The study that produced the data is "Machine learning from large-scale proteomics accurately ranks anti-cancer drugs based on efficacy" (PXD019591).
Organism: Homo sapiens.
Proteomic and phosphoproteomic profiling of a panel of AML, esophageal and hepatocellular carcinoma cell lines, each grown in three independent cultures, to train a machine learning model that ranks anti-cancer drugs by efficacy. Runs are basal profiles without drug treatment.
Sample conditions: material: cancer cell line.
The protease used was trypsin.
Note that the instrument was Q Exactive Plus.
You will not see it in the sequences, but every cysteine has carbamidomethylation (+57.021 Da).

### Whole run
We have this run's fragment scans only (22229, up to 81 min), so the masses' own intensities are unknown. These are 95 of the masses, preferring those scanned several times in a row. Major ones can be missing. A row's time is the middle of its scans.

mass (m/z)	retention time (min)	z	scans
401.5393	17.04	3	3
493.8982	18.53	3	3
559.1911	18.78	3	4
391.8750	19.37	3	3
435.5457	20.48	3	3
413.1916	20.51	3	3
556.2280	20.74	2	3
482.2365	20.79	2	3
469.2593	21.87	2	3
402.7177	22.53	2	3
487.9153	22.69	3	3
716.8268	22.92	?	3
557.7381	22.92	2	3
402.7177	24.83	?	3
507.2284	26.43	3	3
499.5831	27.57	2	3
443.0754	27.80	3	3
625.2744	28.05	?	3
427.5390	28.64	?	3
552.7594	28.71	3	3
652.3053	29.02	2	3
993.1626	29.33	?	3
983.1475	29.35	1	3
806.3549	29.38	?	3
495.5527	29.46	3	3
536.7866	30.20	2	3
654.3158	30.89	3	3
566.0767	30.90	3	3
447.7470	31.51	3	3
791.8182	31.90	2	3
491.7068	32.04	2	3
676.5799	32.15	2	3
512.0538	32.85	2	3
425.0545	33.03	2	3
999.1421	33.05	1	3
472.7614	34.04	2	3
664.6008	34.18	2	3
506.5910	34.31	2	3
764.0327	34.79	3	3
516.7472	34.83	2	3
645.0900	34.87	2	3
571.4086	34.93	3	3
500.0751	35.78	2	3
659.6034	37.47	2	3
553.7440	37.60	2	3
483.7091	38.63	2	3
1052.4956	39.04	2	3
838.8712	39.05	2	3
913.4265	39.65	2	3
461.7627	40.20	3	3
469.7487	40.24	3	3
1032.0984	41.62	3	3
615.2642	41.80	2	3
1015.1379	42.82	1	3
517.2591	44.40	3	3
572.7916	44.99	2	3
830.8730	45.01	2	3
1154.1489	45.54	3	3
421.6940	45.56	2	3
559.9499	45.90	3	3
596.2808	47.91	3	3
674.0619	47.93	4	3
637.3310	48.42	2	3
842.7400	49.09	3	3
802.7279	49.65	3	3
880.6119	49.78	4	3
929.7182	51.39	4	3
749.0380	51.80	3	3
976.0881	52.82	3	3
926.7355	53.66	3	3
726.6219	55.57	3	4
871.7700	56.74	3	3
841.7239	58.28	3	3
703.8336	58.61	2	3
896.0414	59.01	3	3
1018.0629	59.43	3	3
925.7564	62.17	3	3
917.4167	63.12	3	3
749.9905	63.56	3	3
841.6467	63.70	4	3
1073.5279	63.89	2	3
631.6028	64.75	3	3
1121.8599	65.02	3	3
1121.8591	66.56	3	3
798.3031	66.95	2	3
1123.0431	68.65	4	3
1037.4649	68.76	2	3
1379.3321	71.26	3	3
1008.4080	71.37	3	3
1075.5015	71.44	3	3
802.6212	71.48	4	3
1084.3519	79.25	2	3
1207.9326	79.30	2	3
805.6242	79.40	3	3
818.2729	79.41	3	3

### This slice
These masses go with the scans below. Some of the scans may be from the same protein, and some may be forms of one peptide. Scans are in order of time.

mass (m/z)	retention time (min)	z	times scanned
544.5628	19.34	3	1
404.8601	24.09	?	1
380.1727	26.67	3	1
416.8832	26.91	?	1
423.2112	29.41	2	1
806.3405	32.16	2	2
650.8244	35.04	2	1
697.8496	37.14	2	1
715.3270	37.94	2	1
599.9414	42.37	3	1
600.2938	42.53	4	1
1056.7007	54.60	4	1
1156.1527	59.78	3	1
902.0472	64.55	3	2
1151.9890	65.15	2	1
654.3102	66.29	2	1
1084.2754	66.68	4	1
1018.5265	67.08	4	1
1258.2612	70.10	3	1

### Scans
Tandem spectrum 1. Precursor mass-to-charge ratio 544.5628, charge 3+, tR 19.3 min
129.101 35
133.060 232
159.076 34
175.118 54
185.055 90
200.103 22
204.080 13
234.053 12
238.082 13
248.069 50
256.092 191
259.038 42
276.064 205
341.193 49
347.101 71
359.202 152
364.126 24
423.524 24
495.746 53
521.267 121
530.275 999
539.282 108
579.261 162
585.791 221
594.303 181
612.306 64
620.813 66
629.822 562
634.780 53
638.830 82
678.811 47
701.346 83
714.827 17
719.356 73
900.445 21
Annotation:
| m/z | ion |
|---|---|
| 175.12 | y1 |
| 359.20 | y3 |
| 579.26 | y10^2+ |
| 678.81 | y12^2+ |
| 276.06 | b2 |
| 347.10 | b3 |
| 341.19 | y3-18 |
| 719.36 | y7-98 |
| 530.28 | y10-98^2+ |
| 594.30 | y11-98^2+ |
| 634.78 | y11-17^2+ |
| 629.82 | y12-98^2+ |
| 248.07 | a2 |
| 200.10 | int. AQ |
Suggested sequence: DCAQPSRPHGS(ph)PSR
Match confidence: fairly confident, 85%
Protein: RNA polymerase II elongation factor ELL (ELL, P55199)

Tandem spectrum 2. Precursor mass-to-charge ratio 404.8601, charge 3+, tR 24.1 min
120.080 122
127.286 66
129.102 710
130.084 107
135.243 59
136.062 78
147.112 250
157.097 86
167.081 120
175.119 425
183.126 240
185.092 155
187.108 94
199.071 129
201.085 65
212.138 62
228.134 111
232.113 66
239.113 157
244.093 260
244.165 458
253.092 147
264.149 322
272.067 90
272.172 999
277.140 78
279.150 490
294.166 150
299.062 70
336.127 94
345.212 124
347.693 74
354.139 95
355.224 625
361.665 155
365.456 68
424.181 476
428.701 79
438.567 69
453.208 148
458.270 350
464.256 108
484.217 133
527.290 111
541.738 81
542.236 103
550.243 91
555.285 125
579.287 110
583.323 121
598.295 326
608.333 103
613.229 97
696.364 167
Annotation:
| m/z | ion |
|---|---|
| 147.11 | y1 |
| 244.17 | y2 |
| 345.21 | y3 |
| 696.36 | y6 |
| 428.70 | y7^2+ |
| 550.24 | y9^2+ |
| 228.13 | b2 |
| 129.10 | y1-18 |
| 130.08 | y1-17 |
| 464.26 | y4-18 |
| 579.29 | y5-18 |
| 484.22 | y8-18^2+ |
Suggested sequence: LNECVDHTPK
Match confidence: fairly confident, 95%
Protein: Glutathione S-transferase omega-1 (GSTO1, P78417)

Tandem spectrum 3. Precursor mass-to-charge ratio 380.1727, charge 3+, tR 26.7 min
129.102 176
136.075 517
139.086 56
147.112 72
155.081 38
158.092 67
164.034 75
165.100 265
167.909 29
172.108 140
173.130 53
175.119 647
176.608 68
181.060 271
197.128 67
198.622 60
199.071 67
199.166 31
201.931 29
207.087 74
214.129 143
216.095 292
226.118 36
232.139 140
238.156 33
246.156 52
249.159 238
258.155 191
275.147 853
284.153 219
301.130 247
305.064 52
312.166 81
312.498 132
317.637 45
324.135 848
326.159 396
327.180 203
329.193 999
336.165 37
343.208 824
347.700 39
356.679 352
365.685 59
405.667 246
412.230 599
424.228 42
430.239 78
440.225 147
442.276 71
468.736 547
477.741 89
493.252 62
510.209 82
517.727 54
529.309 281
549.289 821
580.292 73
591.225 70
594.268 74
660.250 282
Annotation:
| m/z | ion |
|---|---|
| 175.12 | y1 |
| 246.16 | y2 |
| 343.21 | y3 |
| 172.11 | y3^2+ |
| 510.21 | y4 |
| 324.14 | y5^2+ |
| 405.67 | y6^2+ |
| 216.10 | b2 |
| 158.09 | y1-17 |
| 412.23 | y4-98 |
| 549.29 | y5-98 |
| 275.15 | y5-98^2+ |
| 356.68 | y6-98^2+ |
| 517.73 | y8-17^2+ |
| 199.07 | b2-17 |
| 301.13 | int. YH |
| 305.06 | int. HS(ph) |
| 136.08 | immonium Y |
Suggested sequence: SQLYHS(ph)PAR
Match confidence: confident, 99%
Protein: ELAV-like protein 1 (ELAVL1, Q15717)

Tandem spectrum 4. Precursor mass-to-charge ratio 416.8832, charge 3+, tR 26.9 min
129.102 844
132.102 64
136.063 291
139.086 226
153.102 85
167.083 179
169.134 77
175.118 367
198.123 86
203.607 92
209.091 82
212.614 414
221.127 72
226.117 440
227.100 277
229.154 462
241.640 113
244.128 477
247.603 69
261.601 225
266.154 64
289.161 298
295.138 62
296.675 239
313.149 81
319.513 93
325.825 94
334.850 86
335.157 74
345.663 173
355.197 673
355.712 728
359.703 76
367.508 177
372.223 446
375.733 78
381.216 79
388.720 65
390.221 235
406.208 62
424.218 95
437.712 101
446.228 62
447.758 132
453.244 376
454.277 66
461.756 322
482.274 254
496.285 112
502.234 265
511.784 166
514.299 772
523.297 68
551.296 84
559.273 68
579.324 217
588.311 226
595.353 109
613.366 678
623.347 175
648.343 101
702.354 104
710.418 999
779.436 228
Annotation:
| m/z | ion |
|---|---|
| 372.22 | y3 |
| 710.42 | b7 |
| 355.71 | b7^2+ |
| 129.10 | y1-18 |
| 355.20 | y3-17 |
| 221.13 | y4-98^2+ |
| 261.60 | y4-17^2+ |
| 511.78 | y10-98^2+ |
| 779.44 | b8-98 |
| 390.22 | b8-98^2+ |
| 295.14 | int. SPQ-18 |
| 313.15 | int. SPQ |
Suggested sequence: KGLVSPQS(ph)PQK
Match confidence: tentative, 45%
Not ruled out: KGLVS(ph)PQSPQK (doubtful, 30%)
Protein: B-cell lymphoma 6 protein (BCL6, P41182), if the peptide is right

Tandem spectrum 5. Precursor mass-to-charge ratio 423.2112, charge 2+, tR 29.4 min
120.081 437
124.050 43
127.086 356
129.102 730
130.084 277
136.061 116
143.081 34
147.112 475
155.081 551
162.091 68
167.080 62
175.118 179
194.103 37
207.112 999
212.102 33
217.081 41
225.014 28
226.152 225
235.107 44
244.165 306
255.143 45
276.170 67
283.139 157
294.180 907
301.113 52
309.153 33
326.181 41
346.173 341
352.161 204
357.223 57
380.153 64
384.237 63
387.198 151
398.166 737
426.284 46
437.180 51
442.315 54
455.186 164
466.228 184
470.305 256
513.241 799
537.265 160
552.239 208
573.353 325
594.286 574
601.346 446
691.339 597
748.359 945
Annotation:
| m/z | ion |
|---|---|
| 147.11 | y1 |
| 294.18 | y2 |
| 466.23 | y4 |
| 537.27 | y5 |
| 594.29 | y6 |
| 691.34 | y7 |
| 346.17 | y7^2+ |
| 748.36 | y8 |
| 155.08 | b2 |
| 309.15 | b4 |
| 552.24 | b7 |
| 129.10 | y1-18 |
| 130.08 | y1-17 |
| 276.17 | y2-18 |
| 127.09 | a2 |
| 212.10 | int. GPG |
| 283.14 | int. GPGA |
| 301.11 | int. GAGD |
| 398.17 | int. PGAGD |
| 120.08 | immonium F |
Suggested sequence: PGPGAGDFK
Match confidence: confident, 99%
Protein: Rho GTPase-activating protein 45 (ARHGAP45, Q92619)

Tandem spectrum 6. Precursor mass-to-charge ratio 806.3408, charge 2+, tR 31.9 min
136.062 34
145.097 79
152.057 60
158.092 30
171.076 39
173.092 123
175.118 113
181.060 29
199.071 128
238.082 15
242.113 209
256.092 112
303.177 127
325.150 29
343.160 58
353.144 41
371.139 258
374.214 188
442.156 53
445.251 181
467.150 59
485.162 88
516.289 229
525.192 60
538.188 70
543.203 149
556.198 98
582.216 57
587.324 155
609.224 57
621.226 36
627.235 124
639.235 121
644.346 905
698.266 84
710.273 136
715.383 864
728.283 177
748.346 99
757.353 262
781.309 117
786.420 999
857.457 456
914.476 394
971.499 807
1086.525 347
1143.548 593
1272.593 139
Annotation: nothing assigned
Suggested sequence: no reliable match

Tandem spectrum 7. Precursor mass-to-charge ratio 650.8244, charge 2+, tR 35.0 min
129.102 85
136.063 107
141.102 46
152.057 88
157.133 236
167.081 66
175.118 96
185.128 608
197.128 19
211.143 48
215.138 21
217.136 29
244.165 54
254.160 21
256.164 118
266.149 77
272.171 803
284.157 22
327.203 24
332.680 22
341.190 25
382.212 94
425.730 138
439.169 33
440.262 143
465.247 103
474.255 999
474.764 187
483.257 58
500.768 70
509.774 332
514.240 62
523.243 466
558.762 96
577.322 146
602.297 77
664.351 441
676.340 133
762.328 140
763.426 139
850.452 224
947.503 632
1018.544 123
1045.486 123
Annotation:
| m/z | ion |
|---|---|
| 175.12 | y1 |
| 272.17 | y2 |
| 439.17 | y3 |
| 762.33 | y6 |
| 1045.49 | y9 |
| 523.24 | y9^2+ |
| 558.76 | y10^2+ |
| 185.13 | b2 |
| 256.16 | b3 |
| 382.21 | b8^2+ |
| 254.16 | y2-18 |
| 341.19 | y3-98 |
| 440.26 | y4-98 |
| 577.32 | y5-98 |
| 664.35 | y6-98 |
| 332.68 | y6-98^2+ |
| 763.43 | y7-98 |
| 850.45 | y8-98 |
| 425.73 | y8-98^2+ |
| 947.50 | y9-98 |
| 474.26 | y9-98^2+ |
| 514.24 | y9-18^2+ |
| 1018.54 | y10-98 |
| 509.77 | y10-98^2+ |
| 157.13 | a2 |
Suggested sequence: LAAPSVSHVS(ph)PR
Match confidence: confident, 99%
Protein: ATR-interacting protein (ATRIP, Q8WXE1)

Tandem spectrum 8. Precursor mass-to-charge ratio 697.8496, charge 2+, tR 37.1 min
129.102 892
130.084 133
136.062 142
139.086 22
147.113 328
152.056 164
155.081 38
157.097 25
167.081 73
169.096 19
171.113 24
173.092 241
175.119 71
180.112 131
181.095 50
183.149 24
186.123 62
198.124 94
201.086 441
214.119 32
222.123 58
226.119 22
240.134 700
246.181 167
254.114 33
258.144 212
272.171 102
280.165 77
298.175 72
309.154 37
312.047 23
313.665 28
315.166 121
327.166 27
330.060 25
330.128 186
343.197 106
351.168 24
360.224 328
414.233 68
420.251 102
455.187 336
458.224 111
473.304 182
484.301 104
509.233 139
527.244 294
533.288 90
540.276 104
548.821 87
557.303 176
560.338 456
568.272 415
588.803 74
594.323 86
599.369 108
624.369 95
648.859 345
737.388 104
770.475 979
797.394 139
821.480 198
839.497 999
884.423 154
Annotation:
| m/z | ion |
|---|---|
| 147.11 | y1 |
| 246.18 | y2 |
| 360.22 | y3 |
| 473.30 | y4 |
| 560.34 | y5 |
| 770.48 | y7 |
| 533.29 | y9^2+ |
| 201.09 | b2 |
| 330.13 | b3 |
| 458.22 | b4 |
| 129.10 | y1-18 |
| 343.20 | y3-17 |
| 839.50 | y8-98 |
| 420.25 | y8-98^2+ |
| 484.30 | y9-98^2+ |
| 548.82 | y10-98^2+ |
| 588.80 | y10-18^2+ |
| 527.24 | b5-98 |
| 737.39 | b7-98 |
| 509.23 | b9-18^2+ |
| 173.09 | a2 |
| 648.86 | parent-98^2+ |
| 186.12 | int. NV-28 |
| 214.12 | int. NV |
| 240.13 | int. EK-18 |
| 258.14 | int. EK |
| 280.17 | int. PIS-18 |
| 298.18 | int. PIS |
| 315.17 | int. SIN |
| 414.23 | int. SINV |
| 624.37 | int. PISINV |
Suggested sequence: AEEKS(ph)PISINVK
Match confidence: confident, 99%
Protein: Cyclin-L1 (CCNL1, Q9UK58)

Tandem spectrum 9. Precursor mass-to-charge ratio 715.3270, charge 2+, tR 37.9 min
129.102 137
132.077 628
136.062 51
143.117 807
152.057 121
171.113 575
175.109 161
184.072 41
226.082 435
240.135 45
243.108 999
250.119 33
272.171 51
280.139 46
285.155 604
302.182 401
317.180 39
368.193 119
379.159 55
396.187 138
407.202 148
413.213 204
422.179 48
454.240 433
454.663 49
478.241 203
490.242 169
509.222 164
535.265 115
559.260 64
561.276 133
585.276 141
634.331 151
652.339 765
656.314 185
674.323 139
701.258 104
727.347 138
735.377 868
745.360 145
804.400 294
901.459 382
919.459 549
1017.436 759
Annotation:
| m/z | ion |
|---|---|
| 175.11 | y2 |
| 317.18 | y4 |
| 454.24 | y5 |
| 652.34 | y7 |
| 1017.44 | y10 |
| 509.22 | y10^2+ |
| 171.11 | b2 |
| 285.16 | b3 |
| 413.21 | b4 |
| 634.33 | y7-18 |
| 735.38 | y8-98 |
| 368.19 | y8-98^2+ |
| 919.46 | y10-98 |
| 396.19 | b4-17 |
| 143.12 | a2 |
| 243.11 | int. NQ |
| 280.14 | int. HAA |
| 407.20 | int. PTHA |
| 478.24 | int. PTHAA |
| 701.26 | int. PST(ph)PTH |
Suggested sequence: GLNQPST(ph)PTHAAGV
Match confidence: confident, 98%
Protein: Dual specificity mitogen-activated protein kinase kinase 1 (MAP2K1, Q02750)

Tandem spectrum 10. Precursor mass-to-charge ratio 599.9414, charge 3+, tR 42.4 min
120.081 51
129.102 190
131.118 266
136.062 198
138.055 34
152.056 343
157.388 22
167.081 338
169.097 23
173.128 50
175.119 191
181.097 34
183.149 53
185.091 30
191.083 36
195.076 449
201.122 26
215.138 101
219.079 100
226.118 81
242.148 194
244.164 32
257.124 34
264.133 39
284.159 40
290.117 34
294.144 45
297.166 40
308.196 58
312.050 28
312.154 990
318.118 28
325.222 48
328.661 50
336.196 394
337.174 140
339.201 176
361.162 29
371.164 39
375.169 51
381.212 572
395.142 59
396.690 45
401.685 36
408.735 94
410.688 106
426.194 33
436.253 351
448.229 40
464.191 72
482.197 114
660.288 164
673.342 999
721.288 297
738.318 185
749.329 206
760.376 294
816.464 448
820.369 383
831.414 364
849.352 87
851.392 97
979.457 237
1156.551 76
Annotation:
| m/z | ion |
|---|---|
| 175.12 | y1 |
| 448.23 | y3 |
| 673.34 | y5 |
| 337.17 | y5^2+ |
| 760.38 | y6 |
| 831.41 | y7 |
| 395.14 | b3 |
| 290.12 | b5^2+ |
| 749.33 | b7 |
| 375.17 | b7^2+ |
| 820.37 | b8 |
| 410.69 | b8^2+ |
| 318.12 | y2-17 |
| 328.66 | y5-17^2+ |
| 297.17 | b3-98 |
| 660.29 | b6-18 |
| 401.69 | b8-18^2+ |
| 242.15 | int. VAA |
| 284.16 | int. PSV |
| 339.20 | int. PQL |
Suggested sequence: ARS(ph)PSVAAM(ox)ASPQLCR
Match confidence: confident, 98%
Protein: Isoform 2 of 3-mercaptopyruvate sulfurtransferase (MPST, P25325-2)

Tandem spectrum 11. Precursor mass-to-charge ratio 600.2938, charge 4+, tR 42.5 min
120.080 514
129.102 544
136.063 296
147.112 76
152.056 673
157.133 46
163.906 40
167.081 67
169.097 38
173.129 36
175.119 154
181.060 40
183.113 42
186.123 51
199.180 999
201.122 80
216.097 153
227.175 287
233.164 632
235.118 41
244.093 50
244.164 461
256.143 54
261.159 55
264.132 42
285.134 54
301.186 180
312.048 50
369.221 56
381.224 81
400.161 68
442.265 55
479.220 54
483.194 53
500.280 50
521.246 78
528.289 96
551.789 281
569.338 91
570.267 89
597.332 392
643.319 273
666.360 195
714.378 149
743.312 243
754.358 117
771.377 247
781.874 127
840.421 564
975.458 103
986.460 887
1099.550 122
Annotation:
| m/z | ion |
|---|---|
| 147.11 | y1 |
| 244.16 | y2 |
| 381.22 | y3 |
| 528.29 | y4 |
| 643.32 | y5 |
| 771.38 | y6 |
| 986.46 | y8 |
| 1099.55 | y9 |
| 227.18 | b2 |
| 129.10 | y1-18 |
| 754.36 | y6-17 |
| 570.27 | b11-18^2+ |
| 199.18 | a2 |
| 169.10 | int. PA |
| 173.13 | int. IS-28 |
| 183.11 | int. IS-18 |
| 201.12 | int. IS |
| 216.10 | int. SQ |
| 235.12 | int. HP |
| 244.09 | int. QD |
| 285.13 | int. FH |
| 400.16 | int. DFH |
| 120.08 | immonium F |
Suggested sequence: IILNSHS(ph)PAGSAAISQQDFHPK
Match confidence: tentative, 60%
Not ruled out: IILNSHSPAGS(ph)AAISQQDFHPK (doubtful, 15%); IILNS(ph)HSPAGSAAISQQDFHPK (doubtful, 15%)
Protein: Ubiquitin carboxyl-terminal hydrolase 24 (USP24, Q9UPU5)

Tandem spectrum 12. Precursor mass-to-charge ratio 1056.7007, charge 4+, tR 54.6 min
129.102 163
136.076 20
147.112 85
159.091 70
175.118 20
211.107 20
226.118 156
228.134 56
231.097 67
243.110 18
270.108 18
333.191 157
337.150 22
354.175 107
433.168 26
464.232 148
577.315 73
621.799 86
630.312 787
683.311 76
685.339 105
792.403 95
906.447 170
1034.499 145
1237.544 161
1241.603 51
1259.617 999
Annotation:
| m/z | ion |
|---|---|
| 147.11 | y1 |
| 333.19 | y2 |
| 464.23 | y3 |
| 577.32 | y4 |
| 792.40 | y6 |
| 906.45 | y7 |
| 1034.50 | y8 |
| 1259.62 | y10 |
| 630.31 | y10^2+ |
| 1237.54 | b11 |
| 129.10 | y1-18 |
| 1241.60 | y10-18 |
| 621.80 | y10-17^2+ |
| 685.34 | y11-18^2+ |
| 433.17 | b4-18 |
| 226.12 | int. QP |
| 228.13 | int. LN |
| 231.10 | int. TE |
| 243.11 | int. NQ |
| 354.18 | int. QPQ |
| 683.31 | int. PQQNSQ |
| 136.08 | immonium Y |
| 159.09 | immonium W |
Suggested sequence: YGTELNQGDMKPPS(ph)YDSDEGNETEVQPQQNSQLMWK
Match confidence: doubtful, 35%
Not ruled out: YGTELNQGDMKPPSYDS(ph)DEGNETEVQPQQNSQLMWK (doubtful, 35%); YGTELNQGDMKPPSYDSDEGNET(ph)EVQPQQNSQLMWK (doubtful, 15%)
Protein: Striatin (STRN, O43815)

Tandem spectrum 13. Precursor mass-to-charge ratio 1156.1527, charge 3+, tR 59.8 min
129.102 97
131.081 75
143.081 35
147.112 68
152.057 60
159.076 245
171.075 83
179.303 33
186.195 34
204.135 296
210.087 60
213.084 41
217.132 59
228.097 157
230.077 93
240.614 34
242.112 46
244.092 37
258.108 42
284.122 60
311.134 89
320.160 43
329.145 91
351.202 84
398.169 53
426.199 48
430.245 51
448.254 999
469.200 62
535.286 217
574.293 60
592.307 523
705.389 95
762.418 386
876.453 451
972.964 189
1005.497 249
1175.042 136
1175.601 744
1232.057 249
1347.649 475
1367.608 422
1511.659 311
Annotation:
| m/z | ion |
|---|---|
| 147.11 | y1 |
| 204.14 | y2 |
| 351.20 | y3 |
| 448.25 | y4 |
| 535.29 | y5 |
| 592.31 | y6 |
| 705.39 | y7 |
| 762.42 | y8 |
| 876.45 | y9 |
| 1005.50 | y10 |
| 1175.60 | y12 |
| 1347.65 | y14 |
| 1175.04 | y22^2+ |
| 159.08 | b2 |
| 129.10 | y1-18 |
| 430.25 | y4-18 |
| 574.29 | y6-18 |
| 1511.66 | y29-98^2+ |
| 228.10 | b3-18 |
| 329.15 | b4-18 |
| 131.08 | a2 |
| 213.08 | int. DP |
| 230.08 | int. GDG |
| 242.11 | int. GSP |
| 244.09 | int. EN |
Suggested sequence: ASSTGTES(ph)SDDFEERDPDLGDGLENGLGSPFGK
Match confidence: doubtful, 35%
Not ruled out: ASSTGTESS(ph)DDFEERDPDLGDGLENGLGSPFGK (doubtful, 30%); ASSTGT(ph)ESSDDFEERDPDLGDGLENGLGSPFGK (doubtful, 20%)
Protein: GEM-interacting protein (GMIP, Q9P107)

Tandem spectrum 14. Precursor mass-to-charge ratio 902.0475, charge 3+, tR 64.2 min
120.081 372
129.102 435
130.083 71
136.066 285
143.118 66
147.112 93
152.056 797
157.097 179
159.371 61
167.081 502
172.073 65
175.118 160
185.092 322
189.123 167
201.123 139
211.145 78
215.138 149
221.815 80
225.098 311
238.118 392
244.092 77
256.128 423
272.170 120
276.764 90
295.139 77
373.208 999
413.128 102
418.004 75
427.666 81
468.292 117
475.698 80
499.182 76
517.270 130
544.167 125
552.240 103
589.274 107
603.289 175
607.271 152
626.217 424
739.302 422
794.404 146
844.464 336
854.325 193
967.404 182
Annotation:
| m/z | ion |
|---|---|
| 189.12 | y2 |
| 373.21 | y4 |
| 589.27 | y6 |
| 225.10 | b2 |
| 626.22 | b6 |
| 739.30 | b7 |
| 854.33 | b8 |
| 427.67 | b8^2+ |
| 967.40 | b9 |
| 475.70 | b9-17^2+ |
| 238.12 | int. PSA-18 |
| 256.13 | int. PSA |
| 120.08 | immonium F |
Suggested sequence: SHDDGNIDLES(ph)DSFLKFDSEPSAV
Match confidence: doubtful, 30%
Not ruled out: SHDDGNIDLESDS(ph)FLKFDSEPSAV (doubtful, 30%); SHDDGNIDLESDSFLKFDS(ph)EPSAV (doubtful, 30%)
Protein: Protein SON (SON, P18583)

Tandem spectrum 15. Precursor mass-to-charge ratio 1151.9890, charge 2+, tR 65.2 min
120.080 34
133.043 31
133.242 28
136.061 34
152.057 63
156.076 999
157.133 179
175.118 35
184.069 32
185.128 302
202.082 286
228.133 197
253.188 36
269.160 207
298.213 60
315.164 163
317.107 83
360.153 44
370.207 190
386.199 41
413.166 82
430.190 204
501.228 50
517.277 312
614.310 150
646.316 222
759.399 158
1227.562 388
Annotation:
| m/z | ion |
|---|---|
| 156.08 | y1 |
| 269.16 | y2 |
| 370.21 | y3 |
| 517.28 | y4 |
| 646.32 | y5 |
| 759.40 | y6 |
| 185.13 | b2 |
| 298.21 | b3 |
| 614.31 | b6 |
| 157.13 | a2 |
| 184.07 | int. NS-18 |
| 202.08 | int. NS |
| 228.13 | int. IN |
| 315.16 | int. INS |
| 317.11 | int. NSD |
| 386.20 | int. AINS |
| 430.19 | int. INSD |
| 120.08 | immonium F |
| 133.04 | immonium C(cam) |
Suggested sequence: LAINSDLCCSS(ph)QDLEFTLH
Match confidence: tentative, 50%
Not ruled out: LAINSDLCCS(ph)SQDLEFTLH (tentative, 45%)
Protein: Protein phosphatase 1 regulatory subunit 3D (PPP1R3D, O95685)

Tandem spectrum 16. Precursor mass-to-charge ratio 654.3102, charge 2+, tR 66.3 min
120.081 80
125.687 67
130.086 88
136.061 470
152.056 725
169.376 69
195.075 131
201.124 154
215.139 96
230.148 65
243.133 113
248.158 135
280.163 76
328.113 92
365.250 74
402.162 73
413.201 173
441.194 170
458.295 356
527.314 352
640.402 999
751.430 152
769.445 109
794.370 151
Annotation:
| m/z | ion |
|---|---|
| 248.16 | y2 |
| 458.30 | y4 |
| 328.11 | b3 |
| 441.19 | b4 |
| 130.09 | y1-17 |
| 230.15 | y2-18 |
| 527.31 | y5-98 |
| 640.40 | y6-98 |
| 769.45 | y7-98 |
| 195.08 | b2-18 |
| 413.20 | a4 |
| 215.14 | int. LT |
| 243.13 | int. LE |
Suggested sequence: (pyro)-QTDLELS(ph)PLTK
Match confidence: confident, 99%
Protein: Spindle and kinetochore-associated protein 2 (SKA2, Q8WVK7)

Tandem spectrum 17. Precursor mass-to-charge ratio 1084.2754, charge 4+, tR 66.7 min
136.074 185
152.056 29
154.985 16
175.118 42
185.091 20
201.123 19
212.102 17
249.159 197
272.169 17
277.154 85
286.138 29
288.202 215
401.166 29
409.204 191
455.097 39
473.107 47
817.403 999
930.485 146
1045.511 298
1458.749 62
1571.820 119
Annotation:
| m/z | ion |
|---|---|
| 175.12 | y1 |
| 288.20 | y2 |
| 817.40 | y7 |
| 409.20 | y7^2+ |
| 930.49 | y8 |
| 1045.51 | y9 |
| 277.15 | b2 |
| 1458.75 | b13 |
| 1571.82 | b14 |
| 249.16 | a2 |
| 185.09 | int. PS |
| 201.12 | int. SL |
| 286.14 | int. TPS |
| 401.17 | int. DGLD |
| 136.07 | immonium Y |
Suggested sequence: LYSEVSLTIDHSLIPEERLS(ph)PTPSMQDGLDLPSETDLR
Match confidence: doubtful, 35%
Not ruled out: LYSEVSLTIDHSLIPEERLSPT(ph)PSMQDGLDLPSETDLR (doubtful, 15%); LYSEVSLTIDHSLIPEERLSPTPS(ph)MQDGLDLPSETDLR (doubtful, 10%)
Protein: Cyclin-L1 (CCNL1, Q9UK58), if the peptide is right

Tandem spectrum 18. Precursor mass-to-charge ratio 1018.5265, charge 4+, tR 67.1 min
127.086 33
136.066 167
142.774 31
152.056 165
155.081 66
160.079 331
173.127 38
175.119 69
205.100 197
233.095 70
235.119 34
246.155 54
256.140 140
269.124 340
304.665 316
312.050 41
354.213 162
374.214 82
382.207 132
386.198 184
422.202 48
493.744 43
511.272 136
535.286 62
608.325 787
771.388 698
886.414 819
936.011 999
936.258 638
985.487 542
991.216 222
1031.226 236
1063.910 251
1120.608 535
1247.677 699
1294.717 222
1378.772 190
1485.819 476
Annotation:
| m/z | ion |
|---|---|
| 175.12 | y1 |
| 246.16 | y2 |
| 374.21 | y3 |
| 511.27 | y4 |
| 256.14 | y4^2+ |
| 608.33 | y5 |
| 304.67 | y5^2+ |
| 771.39 | y6 |
| 386.20 | y6^2+ |
| 886.41 | y7 |
| 985.49 | y8 |
| 233.10 | b2 |
| 205.10 | a2 |
| 127.09 | int. PG-28 |
| 155.08 | int. PG |
| 235.12 | int. PH |
| 269.12 | int. PGN |
| 382.21 | int. PGNL |
Suggested sequence: MTPGNLGIVFGPTLLRPRPTEATVSLS(ph)SLVDYPHQAR
Match confidence: doubtful, 20%
Not ruled out: MTPGNLGIVFGPTLLRPRPTEATVS(ph)LSSLVDYPHQAR (doubtful, 20%); MTPGNLGIVFGPTLLRPRPTEATVSLSS(ph)LVDYPHQAR (doubtful, 15%); MTPGNLGIVFGPTLLRPRPTEAT(ph)VSLSSLVDYPHQAR (doubtful, 10%)
Protein: Rho GTPase-activating protein 45 (ARHGAP45, Q92619), if the peptide is right

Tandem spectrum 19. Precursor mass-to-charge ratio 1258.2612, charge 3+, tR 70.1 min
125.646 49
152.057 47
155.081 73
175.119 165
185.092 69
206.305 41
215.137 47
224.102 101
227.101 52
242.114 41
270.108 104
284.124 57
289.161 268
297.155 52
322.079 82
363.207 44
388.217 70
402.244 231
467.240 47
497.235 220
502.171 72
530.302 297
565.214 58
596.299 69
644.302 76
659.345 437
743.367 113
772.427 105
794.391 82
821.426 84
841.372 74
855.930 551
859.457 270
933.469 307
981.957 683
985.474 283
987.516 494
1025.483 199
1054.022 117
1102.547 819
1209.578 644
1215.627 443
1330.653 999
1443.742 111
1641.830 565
Annotation:
| m/z | ion |
|---|---|
| 175.12 | y1 |
| 289.16 | y2 |
| 402.24 | y3 |
| 530.30 | y4 |
| 659.35 | y5 |
| 772.43 | y6 |
| 859.46 | y7 |
| 987.52 | y8 |
| 1102.55 | y9 |
| 1215.63 | y10 |
| 1330.65 | y11 |
| 1443.74 | y12 |
| 1641.83 | y14 |
| 821.43 | y14^2+ |
| 981.96 | y17^2+ |
| 1025.48 | y18^2+ |
| 644.30 | b6 |
| 743.37 | b7 |
| 985.47 | b10 |
| 855.93 | y15-98^2+ |
| 155.08 | int. PG |
| 185.09 | int. PS |
| 215.14 | int. TL |
| 224.10 | int. GPS-18 |
| 227.10 | int. PE |
| 242.11 | int. GPS |
| 270.11 | int. PGD |
| 284.12 | int. GPE |
| 322.08 | int. PGS(ph) |
| 497.24 | int. PGDQV |
| 596.30 | int. PGDQVV |
Suggested sequence: FPGDQVVNGAGPELSTGPSPGS(ph)PTLDIDQSIEQLNR
Match confidence: fairly confident, 95%
Protein: Tensin-3 (TNS3, Q68CZ2)

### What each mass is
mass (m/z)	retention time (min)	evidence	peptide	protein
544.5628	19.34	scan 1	DCAQPSRPHGS(ph)PSR	ELL
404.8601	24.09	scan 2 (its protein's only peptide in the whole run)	LNECVDHTPK	GSTO1 (rests on one peptide)
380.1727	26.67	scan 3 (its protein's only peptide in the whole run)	SQLYHS(ph)PAR	ELAVL1 (rests on one peptide)
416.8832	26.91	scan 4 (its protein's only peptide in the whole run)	KGLVSPQS(ph)PQK (only a guess)	BCL6, if the peptide is right (rests on one peptide)
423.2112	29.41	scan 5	PGPGAGDFK	ARHGAP45
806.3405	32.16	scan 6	unassigned	-
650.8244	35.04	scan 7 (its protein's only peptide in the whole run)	LAAPSVSHVS(ph)PR	ATRIP (rests on one peptide)
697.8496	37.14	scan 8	AEEKS(ph)PISINVK	CCNL1
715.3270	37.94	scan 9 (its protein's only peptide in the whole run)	GLNQPST(ph)PTHAAGV	MAP2K1 (rests on one peptide)
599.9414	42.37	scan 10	ARS(ph)PSVAAM(ox)ASPQLCR	MPST
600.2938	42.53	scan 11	IILNSHS(ph)PAGSAAISQQDFHPK (site uncertain)	USP24
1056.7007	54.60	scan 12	YGTELNQGDMKPPS(ph)YDSDEGNETEVQPQQNSQLMWK (site uncertain)	STRN
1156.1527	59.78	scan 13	ASSTGTES(ph)SDDFEERDPDLGDGLENGLGSPFGK (site uncertain)	GMIP
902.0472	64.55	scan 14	SHDDGNIDLES(ph)DSFLKFDSEPSAV (site uncertain)	SON
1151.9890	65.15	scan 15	LAINSDLCCSS(ph)QDLEFTLH (site uncertain)	PPP1R3D
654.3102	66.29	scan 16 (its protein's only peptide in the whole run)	(pyro)-QTDLELS(ph)PLTK	SKA2 (rests on one peptide)
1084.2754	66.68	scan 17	LYSEVSLTIDHSLIPEERLS(ph)PTPSMQDGLDLPSETDLR (only a guess)	CCNL1, if the peptide is right
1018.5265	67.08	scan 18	MTPGNLGIVFGPTLLRPRPTEATVSLS(ph)SLVDYPHQAR (only a guess)	ARHGAP45, if the peptide is right
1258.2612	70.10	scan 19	FPGDQVVNGAGPELSTGPSPGS(ph)PTLDIDQSIEQLNR	TNS3